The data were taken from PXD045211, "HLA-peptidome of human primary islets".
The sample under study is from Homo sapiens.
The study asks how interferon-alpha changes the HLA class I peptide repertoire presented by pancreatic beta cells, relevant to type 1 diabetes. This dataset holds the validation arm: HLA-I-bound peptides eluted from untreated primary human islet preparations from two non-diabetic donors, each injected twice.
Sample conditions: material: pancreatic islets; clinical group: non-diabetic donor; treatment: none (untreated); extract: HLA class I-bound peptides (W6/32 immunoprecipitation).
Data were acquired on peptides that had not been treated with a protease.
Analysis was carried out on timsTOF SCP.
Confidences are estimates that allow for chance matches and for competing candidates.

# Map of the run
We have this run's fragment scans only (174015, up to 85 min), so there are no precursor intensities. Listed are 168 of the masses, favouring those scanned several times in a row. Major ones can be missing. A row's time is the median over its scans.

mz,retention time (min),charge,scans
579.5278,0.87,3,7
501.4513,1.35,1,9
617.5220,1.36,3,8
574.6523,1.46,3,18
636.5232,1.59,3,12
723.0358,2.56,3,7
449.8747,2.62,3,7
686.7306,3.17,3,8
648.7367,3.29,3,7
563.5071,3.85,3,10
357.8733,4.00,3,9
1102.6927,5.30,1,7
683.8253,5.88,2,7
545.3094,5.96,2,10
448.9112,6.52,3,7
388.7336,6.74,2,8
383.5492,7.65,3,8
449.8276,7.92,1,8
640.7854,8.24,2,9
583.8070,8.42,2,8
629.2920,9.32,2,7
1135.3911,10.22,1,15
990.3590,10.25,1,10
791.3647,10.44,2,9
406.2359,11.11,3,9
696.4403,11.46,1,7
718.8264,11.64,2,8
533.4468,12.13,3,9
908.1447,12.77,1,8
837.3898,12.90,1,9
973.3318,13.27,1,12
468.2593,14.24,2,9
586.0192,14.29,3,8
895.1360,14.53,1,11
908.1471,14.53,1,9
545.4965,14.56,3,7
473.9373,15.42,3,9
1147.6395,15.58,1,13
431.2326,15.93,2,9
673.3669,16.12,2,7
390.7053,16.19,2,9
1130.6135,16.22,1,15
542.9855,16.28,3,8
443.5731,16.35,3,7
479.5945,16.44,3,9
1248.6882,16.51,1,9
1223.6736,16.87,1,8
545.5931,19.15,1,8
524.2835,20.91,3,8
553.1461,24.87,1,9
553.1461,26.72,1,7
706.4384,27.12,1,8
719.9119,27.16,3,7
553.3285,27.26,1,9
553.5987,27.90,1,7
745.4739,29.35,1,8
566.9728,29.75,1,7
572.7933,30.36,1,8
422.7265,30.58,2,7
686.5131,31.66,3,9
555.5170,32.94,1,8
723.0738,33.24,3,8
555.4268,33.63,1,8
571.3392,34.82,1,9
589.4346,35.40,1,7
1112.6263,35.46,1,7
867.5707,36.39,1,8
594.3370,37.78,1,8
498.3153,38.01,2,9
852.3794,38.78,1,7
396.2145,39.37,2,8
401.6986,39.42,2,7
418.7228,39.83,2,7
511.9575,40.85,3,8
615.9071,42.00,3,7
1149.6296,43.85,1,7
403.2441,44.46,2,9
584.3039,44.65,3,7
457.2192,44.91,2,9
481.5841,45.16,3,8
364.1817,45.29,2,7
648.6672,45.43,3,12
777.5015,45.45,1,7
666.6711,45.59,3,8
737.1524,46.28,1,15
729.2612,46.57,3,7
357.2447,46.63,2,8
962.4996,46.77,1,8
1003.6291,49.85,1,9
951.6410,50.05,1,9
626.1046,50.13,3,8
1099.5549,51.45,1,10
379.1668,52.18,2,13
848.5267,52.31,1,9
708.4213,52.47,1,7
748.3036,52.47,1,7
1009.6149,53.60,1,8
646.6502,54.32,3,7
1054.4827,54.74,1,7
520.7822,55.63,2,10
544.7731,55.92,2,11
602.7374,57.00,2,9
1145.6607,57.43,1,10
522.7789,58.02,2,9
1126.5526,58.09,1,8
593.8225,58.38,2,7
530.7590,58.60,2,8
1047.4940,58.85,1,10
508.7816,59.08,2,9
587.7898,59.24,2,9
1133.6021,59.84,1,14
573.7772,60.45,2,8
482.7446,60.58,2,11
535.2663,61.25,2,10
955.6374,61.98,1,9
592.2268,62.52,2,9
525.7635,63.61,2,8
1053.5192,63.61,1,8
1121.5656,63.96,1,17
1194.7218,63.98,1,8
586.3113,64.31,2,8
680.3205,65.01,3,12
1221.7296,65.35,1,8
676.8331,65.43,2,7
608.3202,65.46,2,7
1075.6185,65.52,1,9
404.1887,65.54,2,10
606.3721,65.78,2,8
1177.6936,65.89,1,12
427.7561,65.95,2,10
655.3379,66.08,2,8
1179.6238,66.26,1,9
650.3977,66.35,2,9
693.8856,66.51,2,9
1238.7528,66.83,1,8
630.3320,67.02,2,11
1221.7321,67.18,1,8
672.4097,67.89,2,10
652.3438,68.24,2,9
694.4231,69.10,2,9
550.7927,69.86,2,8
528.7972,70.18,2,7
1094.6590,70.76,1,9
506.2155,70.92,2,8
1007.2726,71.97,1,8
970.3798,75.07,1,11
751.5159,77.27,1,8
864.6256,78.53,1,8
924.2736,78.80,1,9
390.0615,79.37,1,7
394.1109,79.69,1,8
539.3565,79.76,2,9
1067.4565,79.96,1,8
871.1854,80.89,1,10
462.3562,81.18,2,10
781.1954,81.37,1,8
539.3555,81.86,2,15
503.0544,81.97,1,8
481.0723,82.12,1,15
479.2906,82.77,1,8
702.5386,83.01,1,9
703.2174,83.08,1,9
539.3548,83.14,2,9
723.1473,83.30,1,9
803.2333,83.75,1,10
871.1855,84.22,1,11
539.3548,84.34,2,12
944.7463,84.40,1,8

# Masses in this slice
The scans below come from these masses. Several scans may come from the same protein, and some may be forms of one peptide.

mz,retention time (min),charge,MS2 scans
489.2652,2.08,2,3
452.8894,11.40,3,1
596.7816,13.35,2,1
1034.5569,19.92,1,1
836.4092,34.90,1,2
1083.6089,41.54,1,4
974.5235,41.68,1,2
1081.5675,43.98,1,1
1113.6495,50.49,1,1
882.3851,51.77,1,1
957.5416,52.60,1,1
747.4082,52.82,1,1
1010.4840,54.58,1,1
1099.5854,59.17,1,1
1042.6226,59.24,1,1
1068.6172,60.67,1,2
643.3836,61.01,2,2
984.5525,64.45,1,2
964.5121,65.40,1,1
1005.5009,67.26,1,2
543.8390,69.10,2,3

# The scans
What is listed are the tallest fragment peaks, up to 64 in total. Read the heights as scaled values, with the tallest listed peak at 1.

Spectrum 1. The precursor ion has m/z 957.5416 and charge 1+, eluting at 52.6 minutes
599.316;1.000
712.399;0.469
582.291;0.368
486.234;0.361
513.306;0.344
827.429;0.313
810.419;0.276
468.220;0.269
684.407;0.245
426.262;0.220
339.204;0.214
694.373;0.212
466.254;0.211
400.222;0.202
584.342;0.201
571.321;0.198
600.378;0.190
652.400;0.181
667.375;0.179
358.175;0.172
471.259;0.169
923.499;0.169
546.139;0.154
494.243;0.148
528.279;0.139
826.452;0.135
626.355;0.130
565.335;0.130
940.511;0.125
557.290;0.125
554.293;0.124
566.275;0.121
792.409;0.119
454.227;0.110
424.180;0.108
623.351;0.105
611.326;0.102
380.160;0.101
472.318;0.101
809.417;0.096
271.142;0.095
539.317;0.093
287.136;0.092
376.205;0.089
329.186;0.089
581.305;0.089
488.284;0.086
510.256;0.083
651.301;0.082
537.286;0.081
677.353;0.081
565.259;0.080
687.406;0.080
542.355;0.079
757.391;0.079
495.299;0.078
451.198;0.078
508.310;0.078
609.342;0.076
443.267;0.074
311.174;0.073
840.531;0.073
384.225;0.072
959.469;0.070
Proposed peptide: AQASQLLNL
Chance of being right: 0.99
Close rivals: none found
From: Zinc finger protein 282 (ZNF282, Q9UDV7)
Assigned peaks: b3+ 271.142, int QAS 287.136, int SQL-H2O 311.174, int SQL 329.186, b4+ 358.175, int ASQL 400.222, b5-H2O+ 468.220, y4+ 472.318, b5+ 486.234, a6+ 571.321, b6-H2O+ 581.305, b6-NH3+ 582.291, b6+ 599.316, y5+ 600.378, a7+ 684.407, y6+ 687.406, b7+ 712.399, b8-NH3+ 809.417, b8+ 826.452, precursor-NH3+ 940.511

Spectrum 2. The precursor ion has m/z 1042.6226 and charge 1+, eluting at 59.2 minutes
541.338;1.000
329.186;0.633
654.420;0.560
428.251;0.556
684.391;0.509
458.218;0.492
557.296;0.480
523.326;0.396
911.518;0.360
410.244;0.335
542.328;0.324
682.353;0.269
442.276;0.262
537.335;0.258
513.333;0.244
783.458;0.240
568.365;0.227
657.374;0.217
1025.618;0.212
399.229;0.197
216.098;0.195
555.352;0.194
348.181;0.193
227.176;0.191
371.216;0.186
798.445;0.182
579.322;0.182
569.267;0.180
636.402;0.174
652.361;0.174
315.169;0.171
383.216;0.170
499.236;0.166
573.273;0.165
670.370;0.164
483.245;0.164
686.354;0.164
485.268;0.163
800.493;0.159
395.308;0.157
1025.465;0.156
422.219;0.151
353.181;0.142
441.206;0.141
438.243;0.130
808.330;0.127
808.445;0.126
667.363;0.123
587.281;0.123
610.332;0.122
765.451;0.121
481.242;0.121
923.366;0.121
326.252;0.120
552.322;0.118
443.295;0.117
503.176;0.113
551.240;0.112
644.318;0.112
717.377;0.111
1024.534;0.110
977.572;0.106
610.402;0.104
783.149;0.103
Proposed peptide: ILVSQLEQL
Chance of being right: 0.85
Close rivals: LLVQSIELQ, probability 0.15
Another sequence also explains some of the peaks.
From: Gamma-tubulin complex component 2 (TUBGCP2, Q9BSJ2)
Assigned peaks, taking the likeliest candidate: b2+ 227.176, int VSQ 315.169, b3+ 326.252, int SQL 329.186, int LVSQ 428.251, y4-NH3+ 485.268, a5+ 513.333, b5-H2O+ 523.326, b5+ 541.338, b6-H2O+ 636.402, b6+ 654.420, y6+ 717.377, b7-H2O+ 765.451, b7+ 783.458, y7-H2O+ 798.445, b8+ 911.518

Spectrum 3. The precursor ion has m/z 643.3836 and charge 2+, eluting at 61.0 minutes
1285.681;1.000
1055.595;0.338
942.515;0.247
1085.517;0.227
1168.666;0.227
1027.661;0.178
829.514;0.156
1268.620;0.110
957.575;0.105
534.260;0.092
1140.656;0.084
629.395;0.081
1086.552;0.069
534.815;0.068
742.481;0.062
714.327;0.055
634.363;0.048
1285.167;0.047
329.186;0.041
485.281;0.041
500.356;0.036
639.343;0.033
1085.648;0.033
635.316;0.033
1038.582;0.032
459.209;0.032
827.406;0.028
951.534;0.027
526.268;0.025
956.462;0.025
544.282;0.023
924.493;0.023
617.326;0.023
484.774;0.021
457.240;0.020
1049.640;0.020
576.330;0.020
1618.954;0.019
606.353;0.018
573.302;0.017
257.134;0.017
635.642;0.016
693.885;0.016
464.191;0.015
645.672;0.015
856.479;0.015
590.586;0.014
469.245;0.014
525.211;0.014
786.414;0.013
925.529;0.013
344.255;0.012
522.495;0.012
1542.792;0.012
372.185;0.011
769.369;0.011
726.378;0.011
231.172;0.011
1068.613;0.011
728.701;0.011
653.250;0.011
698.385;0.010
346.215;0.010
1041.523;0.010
Proposed peptide: SIQQSIERLLV
Chance of being right: 0.99
Close rivals: none found
From: NHP2-like protein 1 (SNU13, P55769)
Assigned peaks: y2+ 231.172, b3+ 329.186, y3+ 344.255, b4+ 457.240, y4+ 500.356, b5-H2O+ 526.268, y9-NH3++ 534.815, b5+ 544.282, b10-NH3++ 576.330, y5+ 629.395, precursor-H2O++ 634.363, b6-H2O+ 639.343, y6+ 742.481, b7-NH3+ 769.369, b7+ 786.414, y7+ 829.514, b8-H2O+ 924.493, b8+ 942.515, y8+ 957.575, b9-NH3+ 1038.582, b9+ 1055.595, y9-NH3+ 1068.613, y9+ 1085.648, b10+ 1168.666

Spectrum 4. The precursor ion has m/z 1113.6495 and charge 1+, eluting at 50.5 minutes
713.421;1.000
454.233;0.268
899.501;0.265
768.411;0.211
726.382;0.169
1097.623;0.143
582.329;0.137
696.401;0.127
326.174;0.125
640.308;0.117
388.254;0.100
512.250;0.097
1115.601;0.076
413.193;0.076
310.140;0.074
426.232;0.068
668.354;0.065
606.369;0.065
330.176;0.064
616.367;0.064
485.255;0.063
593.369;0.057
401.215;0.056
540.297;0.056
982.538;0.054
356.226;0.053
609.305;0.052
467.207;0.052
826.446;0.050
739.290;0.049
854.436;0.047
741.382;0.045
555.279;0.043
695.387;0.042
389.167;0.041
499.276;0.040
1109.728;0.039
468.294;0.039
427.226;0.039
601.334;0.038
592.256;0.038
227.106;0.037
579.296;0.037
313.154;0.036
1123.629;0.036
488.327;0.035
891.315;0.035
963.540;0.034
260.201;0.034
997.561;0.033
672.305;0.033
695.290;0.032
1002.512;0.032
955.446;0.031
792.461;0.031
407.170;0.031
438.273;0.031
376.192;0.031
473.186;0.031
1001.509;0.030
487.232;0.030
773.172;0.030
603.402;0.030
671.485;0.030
Proposed peptide: TLWPEVQKL
Chance of being right: 0.99
Close rivals: none found
From: Elongator complex protein 2 (ELP2, Q6IA86)
Assigned peaks: y2+ 260.201, int PEV 326.174, int VQK 356.226, y3+ 388.254, b3+ 401.215, int PEVQ 454.233, int WPEV 512.250, int PEVQK 582.329, b5-H2O+ 609.305, y5+ 616.367, y6-NH3+ 696.401, y6+ 713.421, b6+ 726.382, a7+ 826.446, b7+ 854.436, y7+ 899.501, b8+ 982.538

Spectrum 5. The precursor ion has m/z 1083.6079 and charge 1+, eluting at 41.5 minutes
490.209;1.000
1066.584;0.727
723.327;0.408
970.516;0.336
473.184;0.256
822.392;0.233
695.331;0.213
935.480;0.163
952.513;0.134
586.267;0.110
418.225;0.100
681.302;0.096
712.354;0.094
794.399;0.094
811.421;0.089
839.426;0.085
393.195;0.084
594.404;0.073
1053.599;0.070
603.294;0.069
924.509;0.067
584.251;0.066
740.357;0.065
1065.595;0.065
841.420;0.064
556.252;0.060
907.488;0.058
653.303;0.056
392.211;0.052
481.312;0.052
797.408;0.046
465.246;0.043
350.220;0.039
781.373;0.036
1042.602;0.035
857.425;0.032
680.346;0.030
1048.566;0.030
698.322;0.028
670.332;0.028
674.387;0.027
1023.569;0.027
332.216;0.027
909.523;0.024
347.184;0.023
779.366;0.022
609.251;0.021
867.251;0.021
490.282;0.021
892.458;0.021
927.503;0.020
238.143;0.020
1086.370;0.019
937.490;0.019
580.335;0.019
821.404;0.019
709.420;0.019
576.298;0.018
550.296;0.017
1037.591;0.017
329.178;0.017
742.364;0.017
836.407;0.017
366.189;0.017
Proposed peptide: RMSDLHVLL
Chance of being right: 0.99
Close rivals: none found
From: Factor VII-activating protease (HABP2, Q14520)
Assigned peaks: a3+ 347.184, int LHV 350.220, int DLHV 465.246, b4-NH3+ 473.184, y4+ 481.312, b4+ 490.209, b5-NH3+ 586.267, y5+ 594.404, b5+ 603.294, y6+ 709.420, a6+ 712.354, b6-NH3+ 723.327, b6+ 740.357, a7+ 811.421, b7-H2O+ 821.404, b7-NH3+ 822.392, b7+ 839.426, a8+ 924.509, y8+ 927.503, b8-NH3+ 935.480, b8+ 952.513, precursor-H2O+ 1065.595, precursor-NH3+ 1066.584

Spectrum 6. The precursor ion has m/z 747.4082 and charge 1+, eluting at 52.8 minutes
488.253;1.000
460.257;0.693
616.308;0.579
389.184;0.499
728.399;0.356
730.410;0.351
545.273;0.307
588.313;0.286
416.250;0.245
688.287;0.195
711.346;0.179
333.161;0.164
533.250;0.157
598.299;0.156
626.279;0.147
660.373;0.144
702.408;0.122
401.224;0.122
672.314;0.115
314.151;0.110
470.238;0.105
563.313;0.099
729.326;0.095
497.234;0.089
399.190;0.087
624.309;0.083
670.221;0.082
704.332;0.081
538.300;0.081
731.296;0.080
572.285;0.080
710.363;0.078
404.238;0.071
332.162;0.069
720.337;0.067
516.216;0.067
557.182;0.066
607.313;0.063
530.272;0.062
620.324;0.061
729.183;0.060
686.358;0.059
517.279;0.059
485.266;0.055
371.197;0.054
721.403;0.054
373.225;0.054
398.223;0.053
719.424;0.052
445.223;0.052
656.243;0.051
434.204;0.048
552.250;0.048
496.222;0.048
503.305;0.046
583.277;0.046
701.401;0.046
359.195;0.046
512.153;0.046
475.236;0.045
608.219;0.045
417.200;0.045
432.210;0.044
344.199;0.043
Proposed peptide: SPFGVGAL
Chance of being right: 0.90
Close rivals: SPFVNAI, probability 0.10
Another sequence also explains some of the peaks.
From: Armadillo repeat-containing protein 5 (ARMC5, Q96C12)
Assigned peaks, taking the likeliest candidate: b3+ 332.162, b4+ 389.184, int PFGV 401.224, y5+ 416.250, a5+ 460.257, b5-H2O+ 470.238, b5+ 488.253, a6+ 517.279, b6+ 545.273, y6+ 563.313, a7+ 588.313, b7-H2O+ 598.299, b7+ 616.308, y7+ 660.373

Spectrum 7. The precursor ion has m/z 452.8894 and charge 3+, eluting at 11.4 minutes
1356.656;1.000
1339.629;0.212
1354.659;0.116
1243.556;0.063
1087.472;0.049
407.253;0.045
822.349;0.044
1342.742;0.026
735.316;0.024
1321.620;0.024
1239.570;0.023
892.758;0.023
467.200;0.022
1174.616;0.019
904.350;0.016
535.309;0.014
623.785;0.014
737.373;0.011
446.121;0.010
Proposed peptide: none found

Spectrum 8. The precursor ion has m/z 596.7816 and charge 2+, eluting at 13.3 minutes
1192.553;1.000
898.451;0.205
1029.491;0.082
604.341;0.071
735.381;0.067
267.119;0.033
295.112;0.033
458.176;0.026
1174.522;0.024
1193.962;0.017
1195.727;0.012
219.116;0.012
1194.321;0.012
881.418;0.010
Proposed peptide: YMYMGKNTGK
Chance of being right: 0.90
Close rivals: none found
From: Prostaglandin reductase 3 (PTGR3, Q8N4Q0)
Assigned peaks: a2+ 267.119, b2+ 295.112, b3+ 458.176, y6+ 604.341, y7+ 735.381, y8-NH3+ 881.418, y8+ 898.451, y9+ 1029.491, precursor+ 1192.553

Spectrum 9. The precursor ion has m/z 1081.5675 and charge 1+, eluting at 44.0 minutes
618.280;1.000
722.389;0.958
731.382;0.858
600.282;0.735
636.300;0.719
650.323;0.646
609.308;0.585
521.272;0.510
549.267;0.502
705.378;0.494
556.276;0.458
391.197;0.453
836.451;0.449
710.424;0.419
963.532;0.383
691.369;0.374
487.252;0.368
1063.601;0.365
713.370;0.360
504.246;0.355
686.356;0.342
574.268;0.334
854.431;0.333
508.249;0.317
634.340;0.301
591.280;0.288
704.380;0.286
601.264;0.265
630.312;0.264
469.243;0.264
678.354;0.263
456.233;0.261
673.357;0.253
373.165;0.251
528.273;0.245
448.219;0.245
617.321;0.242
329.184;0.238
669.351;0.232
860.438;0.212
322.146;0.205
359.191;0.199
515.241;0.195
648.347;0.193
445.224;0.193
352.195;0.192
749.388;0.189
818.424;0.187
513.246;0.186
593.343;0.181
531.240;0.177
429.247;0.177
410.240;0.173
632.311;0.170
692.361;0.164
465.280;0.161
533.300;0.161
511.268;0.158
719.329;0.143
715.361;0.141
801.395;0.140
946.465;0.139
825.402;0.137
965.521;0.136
Proposed peptide: NLYGTSIQSV
Chance of being right: 0.99
Close rivals: none found
From: Disks large homolog 3 (DLG3, Q92796)
Assigned peaks: int YGT 322.146, int SIQ 329.184, int GTSI 359.191, b3+ 391.197, b4+ 448.219, a5+ 521.272, y5+ 533.300, b5+ 549.267, y6-NH3+ 617.321, b6-H2O+ 618.280, y6+ 634.340, b6+ 636.300, y7-H2O+ 673.357, y7+ 691.369, y7+ M+1 692.361, b7-H2O+ 731.382, b7+ 749.388, y8+ 854.431, b9-H2O+ 946.465

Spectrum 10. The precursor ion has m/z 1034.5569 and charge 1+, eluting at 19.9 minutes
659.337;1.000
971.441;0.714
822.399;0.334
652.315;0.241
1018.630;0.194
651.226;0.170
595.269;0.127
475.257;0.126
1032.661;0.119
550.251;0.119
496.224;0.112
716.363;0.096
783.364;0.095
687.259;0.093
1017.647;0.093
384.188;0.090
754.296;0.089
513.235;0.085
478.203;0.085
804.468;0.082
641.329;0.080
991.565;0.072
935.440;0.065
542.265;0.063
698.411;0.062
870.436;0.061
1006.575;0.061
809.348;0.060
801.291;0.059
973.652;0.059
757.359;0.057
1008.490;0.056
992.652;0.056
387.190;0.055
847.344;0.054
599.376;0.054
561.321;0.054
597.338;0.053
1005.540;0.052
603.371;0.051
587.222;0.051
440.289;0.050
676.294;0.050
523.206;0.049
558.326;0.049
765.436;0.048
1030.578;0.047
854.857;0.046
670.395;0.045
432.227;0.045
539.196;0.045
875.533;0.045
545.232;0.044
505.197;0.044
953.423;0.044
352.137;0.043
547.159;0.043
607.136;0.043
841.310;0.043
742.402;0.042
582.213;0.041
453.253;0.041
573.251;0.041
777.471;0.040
Proposed peptide: VLYPSAQEK
Chance of being right: 0.90
Close rivals: none found
From: 2',5'-phosphodiesterase 12 (PDE12, Q6L8Q7)
Assigned peaks: int PSAQ 384.188, y4+ 475.257, int PSAQE 513.235, y6-H2O+ 641.329, y6+ 659.337, b7-NH3+ 742.402, y7+ 822.399, b8-H2O+ 870.436

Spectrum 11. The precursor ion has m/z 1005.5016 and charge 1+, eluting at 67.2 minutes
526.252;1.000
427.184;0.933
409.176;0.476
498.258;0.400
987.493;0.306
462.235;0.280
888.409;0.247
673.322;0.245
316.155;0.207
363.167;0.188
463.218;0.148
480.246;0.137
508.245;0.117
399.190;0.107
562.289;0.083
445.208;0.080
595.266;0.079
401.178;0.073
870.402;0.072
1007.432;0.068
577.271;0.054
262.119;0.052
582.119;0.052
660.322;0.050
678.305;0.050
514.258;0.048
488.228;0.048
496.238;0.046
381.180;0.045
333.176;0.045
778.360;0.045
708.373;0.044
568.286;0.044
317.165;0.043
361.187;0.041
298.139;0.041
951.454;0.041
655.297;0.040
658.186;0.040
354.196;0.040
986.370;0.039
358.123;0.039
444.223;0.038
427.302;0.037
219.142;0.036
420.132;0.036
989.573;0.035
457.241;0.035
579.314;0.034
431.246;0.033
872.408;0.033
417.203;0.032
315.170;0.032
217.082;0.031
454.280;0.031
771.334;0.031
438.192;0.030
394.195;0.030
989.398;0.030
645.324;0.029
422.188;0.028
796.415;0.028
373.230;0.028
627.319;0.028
Proposed peptide: (-17.03)-QVSEVFNTV
Chance of being right: 0.99
Close rivals: none found
From: Ras-related protein Rab-17 (RAB17, Q9H0T7)
Assigned peaks: int SE 217.082, int FN 262.119, b3+ 298.139, y3-H2O+ 315.170, int VSE 316.155, y3+ 333.176, int VFN 361.187, int FNT 363.167, a4+ 399.190, b4-H2O+ 409.176, b4+ 427.184, y4-H2O+ 462.235, y4-NH3+ 463.218, y4+ 480.246, a5+ 498.258, b5-H2O+ 508.245, b5+ 526.252, y5-NH3+ 562.289, y5+ 579.314, a6+ 645.324, b6+ 673.322, y7-NH3+ 778.360, b8-H2O+ 870.402, b8+ 888.409, precursor-H2O+ 987.493

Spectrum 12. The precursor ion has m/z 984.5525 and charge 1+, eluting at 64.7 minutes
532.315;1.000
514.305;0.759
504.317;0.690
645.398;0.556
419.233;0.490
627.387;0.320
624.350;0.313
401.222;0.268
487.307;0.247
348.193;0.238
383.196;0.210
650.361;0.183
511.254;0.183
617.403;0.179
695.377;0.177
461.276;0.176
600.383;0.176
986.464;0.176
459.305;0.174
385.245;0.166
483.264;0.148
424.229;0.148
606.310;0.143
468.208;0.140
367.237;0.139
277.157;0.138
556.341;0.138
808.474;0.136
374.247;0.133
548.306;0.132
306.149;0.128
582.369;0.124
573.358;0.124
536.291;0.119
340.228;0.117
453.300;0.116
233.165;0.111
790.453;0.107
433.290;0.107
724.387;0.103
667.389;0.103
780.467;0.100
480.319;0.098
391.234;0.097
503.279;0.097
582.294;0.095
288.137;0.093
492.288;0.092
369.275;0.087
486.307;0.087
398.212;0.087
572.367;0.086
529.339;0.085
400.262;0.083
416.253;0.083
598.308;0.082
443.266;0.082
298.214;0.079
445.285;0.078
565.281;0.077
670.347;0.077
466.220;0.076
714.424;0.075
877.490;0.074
Proposed peptide: LLASFLYSA
Chance of being right: 0.99
Close rivals: none found
From: Membrane progestin receptor gamma (PAQR5, Q9NXK6)
Assigned peaks: int ASF-H2O 288.137, b3+ 298.214, int ASF 306.149, int SFL 348.193, b4-H2O+ 367.237, b4+ 385.245, int LASF 419.233, int FLY 424.229, a5+ 504.317, int SFLY 511.254, b5-H2O+ 514.305, b5+ 532.315, y5-H2O+ 582.294, a6+ 617.403, b6-H2O+ 627.387, b6+ 645.398, a7+ 780.467, b7-H2O+ 790.453, b7+ 808.474, b8-H2O+ 877.490

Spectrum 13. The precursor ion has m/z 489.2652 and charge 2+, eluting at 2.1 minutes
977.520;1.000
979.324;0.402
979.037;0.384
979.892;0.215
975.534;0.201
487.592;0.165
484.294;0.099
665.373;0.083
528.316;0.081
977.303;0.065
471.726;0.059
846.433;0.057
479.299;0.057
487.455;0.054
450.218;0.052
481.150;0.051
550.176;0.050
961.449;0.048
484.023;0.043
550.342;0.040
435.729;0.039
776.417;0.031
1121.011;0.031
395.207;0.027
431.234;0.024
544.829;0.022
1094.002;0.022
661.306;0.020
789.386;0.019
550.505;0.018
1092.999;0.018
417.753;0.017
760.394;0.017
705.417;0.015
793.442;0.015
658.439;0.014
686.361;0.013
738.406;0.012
Proposed peptide: SPQHPNKGL
Chance of being right: 0.90
Close rivals: none found
From: Olfactomedin-4 (OLFM4, Q6UX06)
Assigned peaks: b7++ 395.207, b4+ 450.218, y5+ 528.316, b6+ 661.306, y6+ 665.373, y7-NH3+ 776.417, b7+ 789.386, y7+ 793.442, b8+ 846.433, precursor+ 977.520

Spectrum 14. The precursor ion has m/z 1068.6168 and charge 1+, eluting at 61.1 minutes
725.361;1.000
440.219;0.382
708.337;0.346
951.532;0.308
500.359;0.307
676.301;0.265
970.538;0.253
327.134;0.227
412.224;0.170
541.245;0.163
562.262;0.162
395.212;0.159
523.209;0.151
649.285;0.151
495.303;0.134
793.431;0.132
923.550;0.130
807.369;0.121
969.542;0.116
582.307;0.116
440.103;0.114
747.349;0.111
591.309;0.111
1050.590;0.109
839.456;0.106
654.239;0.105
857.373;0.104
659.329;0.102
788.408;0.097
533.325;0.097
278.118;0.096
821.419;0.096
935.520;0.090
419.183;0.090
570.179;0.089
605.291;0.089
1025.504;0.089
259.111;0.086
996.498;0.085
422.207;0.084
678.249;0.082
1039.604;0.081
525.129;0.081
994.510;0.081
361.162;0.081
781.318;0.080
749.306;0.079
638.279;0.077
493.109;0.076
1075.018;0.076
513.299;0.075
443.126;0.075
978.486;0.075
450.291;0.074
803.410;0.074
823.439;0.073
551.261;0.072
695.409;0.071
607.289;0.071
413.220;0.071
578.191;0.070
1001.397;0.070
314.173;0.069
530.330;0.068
Relative to scan 3, the neutral mass is about 217.14 Da lighter. The peaks in common include scan 3's y4+. Shifted by that mass: scan 3's b5+ to 327.134 (b3+ here), b8+ to 725.361 (b6+ here), b10+ to 951.532 (b8+ here).
Proposed peptide: (-17.03)-QQSIERLLV
Chance of being right: 0.99
Close rivals: none found
From: NHP2-like protein 1 (SNU13, P55769)
Assigned peaks: b3+ 327.134, a4+ 412.224, a4+ M+1 413.220, b4-H2O+ 422.207, b4+ 440.219, y4+ 500.359, b6-NH3+ 708.337, b6+ 725.361, b7-NH3+ 821.419, a8+ 923.550, b8+ 951.532, precursor-H2O+ 1050.590

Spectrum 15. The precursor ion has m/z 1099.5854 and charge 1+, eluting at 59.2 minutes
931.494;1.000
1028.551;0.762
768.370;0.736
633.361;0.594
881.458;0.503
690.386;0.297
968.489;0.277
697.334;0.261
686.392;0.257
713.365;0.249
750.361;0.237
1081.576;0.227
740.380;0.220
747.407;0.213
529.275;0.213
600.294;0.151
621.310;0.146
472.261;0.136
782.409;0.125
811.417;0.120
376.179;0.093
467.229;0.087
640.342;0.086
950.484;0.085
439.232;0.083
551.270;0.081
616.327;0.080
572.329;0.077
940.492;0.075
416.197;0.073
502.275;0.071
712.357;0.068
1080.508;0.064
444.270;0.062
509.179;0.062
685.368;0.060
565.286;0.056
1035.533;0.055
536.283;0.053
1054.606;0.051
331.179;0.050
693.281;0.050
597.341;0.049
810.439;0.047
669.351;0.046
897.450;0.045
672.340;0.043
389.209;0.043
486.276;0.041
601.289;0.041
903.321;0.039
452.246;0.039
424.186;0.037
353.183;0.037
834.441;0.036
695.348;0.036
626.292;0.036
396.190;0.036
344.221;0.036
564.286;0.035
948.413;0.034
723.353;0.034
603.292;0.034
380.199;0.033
Proposed peptide: APPSGGPGFLSI
Chance of being right: 0.99
Close rivals: none found
From: Complement C4-A (C4A, P0C0L4) (or a close relative)
Assigned peaks: b4+ 353.183, int PPSGG 396.190, a6+ 439.232, b6+ 467.229, int PGFLS 502.275, a7+ 536.283, b7+ 564.286, b8-H2O+ 603.292, b8+ 621.310, y6+ 633.361, y7+ 690.386, a9+ 740.380, y8+ 747.407, b9-H2O+ 750.361, b9+ 768.370, y9+ 834.441, b10+ 881.458, y10+ 931.494, a11+ 940.492, b11-H2O+ 950.484, b11+ 968.489, y11+ 1028.551, precursor-H2O+ 1081.576

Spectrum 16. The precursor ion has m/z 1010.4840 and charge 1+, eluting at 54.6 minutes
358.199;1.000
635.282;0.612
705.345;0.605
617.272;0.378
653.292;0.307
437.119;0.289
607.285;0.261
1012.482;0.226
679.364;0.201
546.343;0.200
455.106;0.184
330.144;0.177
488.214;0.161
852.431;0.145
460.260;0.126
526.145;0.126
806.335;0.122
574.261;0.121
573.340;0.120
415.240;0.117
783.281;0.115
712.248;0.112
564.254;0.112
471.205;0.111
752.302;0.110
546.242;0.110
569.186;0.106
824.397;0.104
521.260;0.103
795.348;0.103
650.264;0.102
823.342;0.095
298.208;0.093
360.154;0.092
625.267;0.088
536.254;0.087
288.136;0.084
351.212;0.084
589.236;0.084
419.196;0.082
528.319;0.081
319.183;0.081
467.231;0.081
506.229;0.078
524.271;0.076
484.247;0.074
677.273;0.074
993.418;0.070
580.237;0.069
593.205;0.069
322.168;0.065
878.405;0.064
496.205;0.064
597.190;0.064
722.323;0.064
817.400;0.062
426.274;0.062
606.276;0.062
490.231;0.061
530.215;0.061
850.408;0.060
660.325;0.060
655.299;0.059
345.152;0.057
Proposed peptide: ASFPSYPEI
Chance of being right: 0.99
Close rivals: none found
From: Cathepsin S (CTSS, P25774)
Assigned peaks: y3+ 358.199, int SFPS 419.196, b5+ 490.231, y4+ 521.260, b6-H2O+ 635.282, b6+ 653.292, y6+ 705.345

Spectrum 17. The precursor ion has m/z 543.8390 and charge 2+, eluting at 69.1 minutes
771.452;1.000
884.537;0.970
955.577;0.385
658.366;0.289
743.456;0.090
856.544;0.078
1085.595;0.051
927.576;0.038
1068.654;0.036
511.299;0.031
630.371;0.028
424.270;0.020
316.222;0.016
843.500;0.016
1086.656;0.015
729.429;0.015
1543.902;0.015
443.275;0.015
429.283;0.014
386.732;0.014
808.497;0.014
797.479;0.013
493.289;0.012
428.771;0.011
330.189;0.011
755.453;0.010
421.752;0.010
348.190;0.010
Proposed peptide: RPGLSFLLAL
Chance of being right: 0.99
Close rivals: none found
From: Olfactomedin-4 (OLFM4, Q6UX06)
Assigned peaks: y3+ 316.222, int LSF 348.190, b4+ 424.270, b5-H2O+ 493.289, b5+ 511.299, a6+ 630.371, b6+ 658.366, a7+ 743.456, b7+ 771.452, a8+ 856.544, b8+ 884.537, a9+ 927.576, b9+ 955.577, precursor+ 1086.656

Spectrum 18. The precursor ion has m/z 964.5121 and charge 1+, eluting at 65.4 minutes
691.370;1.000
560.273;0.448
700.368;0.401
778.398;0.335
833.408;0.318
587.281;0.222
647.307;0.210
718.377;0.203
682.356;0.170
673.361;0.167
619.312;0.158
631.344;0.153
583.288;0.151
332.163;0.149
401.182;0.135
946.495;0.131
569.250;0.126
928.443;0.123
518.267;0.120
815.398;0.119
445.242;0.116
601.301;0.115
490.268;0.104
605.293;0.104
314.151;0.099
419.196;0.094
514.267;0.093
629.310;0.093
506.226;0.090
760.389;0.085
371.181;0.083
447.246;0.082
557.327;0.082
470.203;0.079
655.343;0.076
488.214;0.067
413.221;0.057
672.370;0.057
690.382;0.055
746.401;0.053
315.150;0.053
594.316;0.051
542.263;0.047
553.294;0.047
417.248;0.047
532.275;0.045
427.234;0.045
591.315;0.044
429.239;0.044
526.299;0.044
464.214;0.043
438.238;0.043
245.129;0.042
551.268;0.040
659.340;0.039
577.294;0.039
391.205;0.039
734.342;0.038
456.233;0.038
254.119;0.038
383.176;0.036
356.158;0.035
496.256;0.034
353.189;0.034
Proposed peptide: VSSPFSLDL
Chance of being right: 0.99
Close rivals: none found
From: Complement C4-A (C4A, P0C0L4) (or a close relative)
Assigned peaks: int PF 245.129, int SPF-H2O 314.151, int SPF 332.163, b4-H2O+ 353.189, int SSPF 419.196, y4-H2O+ 429.239, int PFSL 445.242, y4+ 447.246, a5+ 490.268, b5+ 518.267, int PFSLD 560.273, a6+ 577.294, b6-H2O+ 587.281, y5+ 594.316, b6+ 605.293, y6-H2O+ 673.361, a7+ 690.382, y6+ 691.370, b7-H2O+ 700.368, b7+ 718.377, y7-H2O+ 760.389, y7+ 778.398, b8-H2O+ 815.398, b8+ 833.408, precursor-H2O+ 946.495

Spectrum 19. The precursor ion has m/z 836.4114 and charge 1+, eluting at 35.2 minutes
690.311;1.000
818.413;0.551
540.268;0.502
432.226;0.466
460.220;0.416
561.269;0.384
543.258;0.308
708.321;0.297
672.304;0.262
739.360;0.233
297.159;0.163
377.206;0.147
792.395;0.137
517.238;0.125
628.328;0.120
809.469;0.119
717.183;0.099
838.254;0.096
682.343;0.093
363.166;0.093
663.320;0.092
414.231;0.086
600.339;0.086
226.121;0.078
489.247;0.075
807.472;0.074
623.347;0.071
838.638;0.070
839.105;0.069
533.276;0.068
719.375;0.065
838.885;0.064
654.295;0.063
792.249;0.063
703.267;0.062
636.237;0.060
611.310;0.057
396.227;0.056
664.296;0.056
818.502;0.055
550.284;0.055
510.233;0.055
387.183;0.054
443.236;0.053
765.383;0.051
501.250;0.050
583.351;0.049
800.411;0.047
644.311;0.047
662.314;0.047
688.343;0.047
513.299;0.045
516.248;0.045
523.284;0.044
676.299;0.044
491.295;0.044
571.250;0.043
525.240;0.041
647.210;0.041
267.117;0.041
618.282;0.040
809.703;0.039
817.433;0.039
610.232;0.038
Proposed peptide: PGAAYTEK
Chance of being right: 0.99
Close rivals: none found
From: NADH-ubiquinone oxidoreductase 75 kDa subunit, mitochondrial (NDUFS1, P28331)
Assigned peaks: b3+ 226.121, b4+ 297.159, int GAAY 363.166, y3+ 377.206, a5+ 432.226, b5+ 460.220, a6+ 533.276, y4+ 540.268, b6-H2O+ 543.258, b6+ 561.269, y5+ 611.310, a7+ 662.314, b7-H2O+ 672.304, y6+ 682.343, b7+ 690.311, y7+ 739.360, precursor-H2O+ 818.413

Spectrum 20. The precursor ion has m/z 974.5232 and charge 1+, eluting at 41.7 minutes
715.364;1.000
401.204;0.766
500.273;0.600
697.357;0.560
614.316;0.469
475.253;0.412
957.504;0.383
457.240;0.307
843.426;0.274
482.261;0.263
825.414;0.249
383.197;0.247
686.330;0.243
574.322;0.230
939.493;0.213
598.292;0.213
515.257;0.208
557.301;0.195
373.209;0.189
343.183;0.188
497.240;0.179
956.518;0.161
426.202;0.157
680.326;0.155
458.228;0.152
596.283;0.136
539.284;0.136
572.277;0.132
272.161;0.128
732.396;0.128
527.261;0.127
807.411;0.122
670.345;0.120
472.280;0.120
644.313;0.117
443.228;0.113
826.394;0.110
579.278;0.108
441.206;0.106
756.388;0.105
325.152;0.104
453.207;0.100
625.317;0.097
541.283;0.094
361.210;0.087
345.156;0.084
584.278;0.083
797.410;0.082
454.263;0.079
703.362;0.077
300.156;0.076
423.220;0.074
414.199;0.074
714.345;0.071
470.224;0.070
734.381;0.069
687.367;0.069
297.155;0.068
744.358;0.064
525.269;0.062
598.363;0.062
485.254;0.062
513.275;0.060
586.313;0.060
Proposed peptide: SLAEVNTQL
Chance of being right: 0.99
Close rivals: none found
From: Centrosome-associated protein CEP250 (CEP250, Q9BV73)
Assigned peaks: b3+ 272.161, int AEV 300.156, y3+ 361.210, a4+ 373.209, b4-H2O+ 383.197, b4+ 401.204, int AEVN 414.199, int VNTQ 443.228, y4-H2O+ 457.240, y4-NH3+ 458.228, a5+ 472.280, y4+ 475.253, b5-H2O+ 482.261, b5+ 500.273, y5+ 574.322, a6+ 586.313, b6+ 614.316, a7+ 687.367, b7-H2O+ 697.357, y6+ 703.362, b7+ 715.364, y7-H2O+ 756.388, b8-H2O+ 825.414, b8-NH3+ 826.394, b8+ 843.426

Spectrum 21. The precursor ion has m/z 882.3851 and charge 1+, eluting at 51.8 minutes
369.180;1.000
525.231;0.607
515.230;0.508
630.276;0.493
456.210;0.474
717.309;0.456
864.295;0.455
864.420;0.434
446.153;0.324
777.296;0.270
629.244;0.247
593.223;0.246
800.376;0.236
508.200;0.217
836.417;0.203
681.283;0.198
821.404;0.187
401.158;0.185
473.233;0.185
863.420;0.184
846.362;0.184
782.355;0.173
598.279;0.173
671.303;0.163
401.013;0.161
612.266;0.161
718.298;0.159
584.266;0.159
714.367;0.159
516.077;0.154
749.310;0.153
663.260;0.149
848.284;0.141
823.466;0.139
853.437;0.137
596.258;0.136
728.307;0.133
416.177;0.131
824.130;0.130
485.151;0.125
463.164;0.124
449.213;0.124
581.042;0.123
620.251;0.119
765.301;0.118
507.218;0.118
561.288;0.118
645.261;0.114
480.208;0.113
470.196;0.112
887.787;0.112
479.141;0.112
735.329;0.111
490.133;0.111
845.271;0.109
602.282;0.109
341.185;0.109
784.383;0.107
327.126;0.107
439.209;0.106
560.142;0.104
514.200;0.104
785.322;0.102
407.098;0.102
Proposed peptide: PGVDSSSSF
Chance of being right: 0.99
Close rivals: none found
From: Olfactomedin-4 (OLFM4, Q6UX06)
Assigned peaks: a4+ 341.185, b4+ 369.180, b5+ 456.210, b6-H2O+ 525.231, a7+ 602.282, b7-H2O+ 612.266, y6+ 629.244, b7+ 630.276, b8+ 717.309, y7+ 728.307, y8+ 785.322

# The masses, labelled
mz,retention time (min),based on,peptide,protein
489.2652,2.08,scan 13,SPQHPNKGL,OLFM4
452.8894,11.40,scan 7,unknown,-
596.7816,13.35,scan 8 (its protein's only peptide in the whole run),YMYMGKNTGK,PTGR3 (rests on one peptide)
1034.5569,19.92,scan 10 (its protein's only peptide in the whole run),VLYPSAQEK,PDE12 (rests on one peptide)
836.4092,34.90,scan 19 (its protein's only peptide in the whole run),PGAAYTEK,NDUFS1 (rests on one peptide)
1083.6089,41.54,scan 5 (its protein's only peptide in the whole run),RMSDLHVLL,HABP2 (rests on one peptide)
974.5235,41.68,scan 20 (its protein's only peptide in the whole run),SLAEVNTQL,CEP250 (rests on one peptide)
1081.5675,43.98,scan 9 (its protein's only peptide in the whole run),NLYGTSIQSV,DLG3 (rests on one peptide)
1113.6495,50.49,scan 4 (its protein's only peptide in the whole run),TLWPEVQKL,ELP2 (rests on one peptide)
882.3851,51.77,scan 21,PGVDSSSSF,OLFM4
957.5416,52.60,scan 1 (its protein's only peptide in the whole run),AQASQLLNL,ZNF282 (rests on one peptide)
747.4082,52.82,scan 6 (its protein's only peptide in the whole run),SPFGVGAL,ARMC5 (rests on one peptide)
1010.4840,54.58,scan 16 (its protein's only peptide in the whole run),ASFPSYPEI,CTSS (rests on one peptide)
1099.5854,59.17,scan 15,APPSGGPGFLSI,C4A (or a close relative)
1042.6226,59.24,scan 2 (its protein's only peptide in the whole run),ILVSQLEQL,TUBGCP2 (rests on one peptide)
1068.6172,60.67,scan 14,(-17.03)-QQSIERLLV,SNU13
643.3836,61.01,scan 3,SIQQSIERLLV,SNU13
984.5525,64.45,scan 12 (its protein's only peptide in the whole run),LLASFLYSA,PAQR5 (rests on one peptide)
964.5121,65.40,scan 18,VSSPFSLDL,C4A (or a close relative)
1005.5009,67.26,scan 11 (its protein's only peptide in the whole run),(-17.03)-QVSEVFNTV,RAB17 (rests on one peptide)
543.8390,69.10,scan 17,RPGLSFLLAL,OLFM4

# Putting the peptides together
- Scans 3 and 14: 2 peptides of NHP2-like protein 1 (SNU13, P55769). These scans cover residues 118-128 of its 128 residues.
- Scans 13, 17 and 21: 3 peptides of Olfactomedin-4 (OLFM4, Q6UX06). These scans cover residues 2-11, 38-46 and 279-287 of its 510 residues.
- Scans 15 and 18: 2 peptides of Complement C4-A (C4A, P0C0L4). These scans cover residues 363-371 and 464-475 of its 1744 residues. Each could also come from a close relative.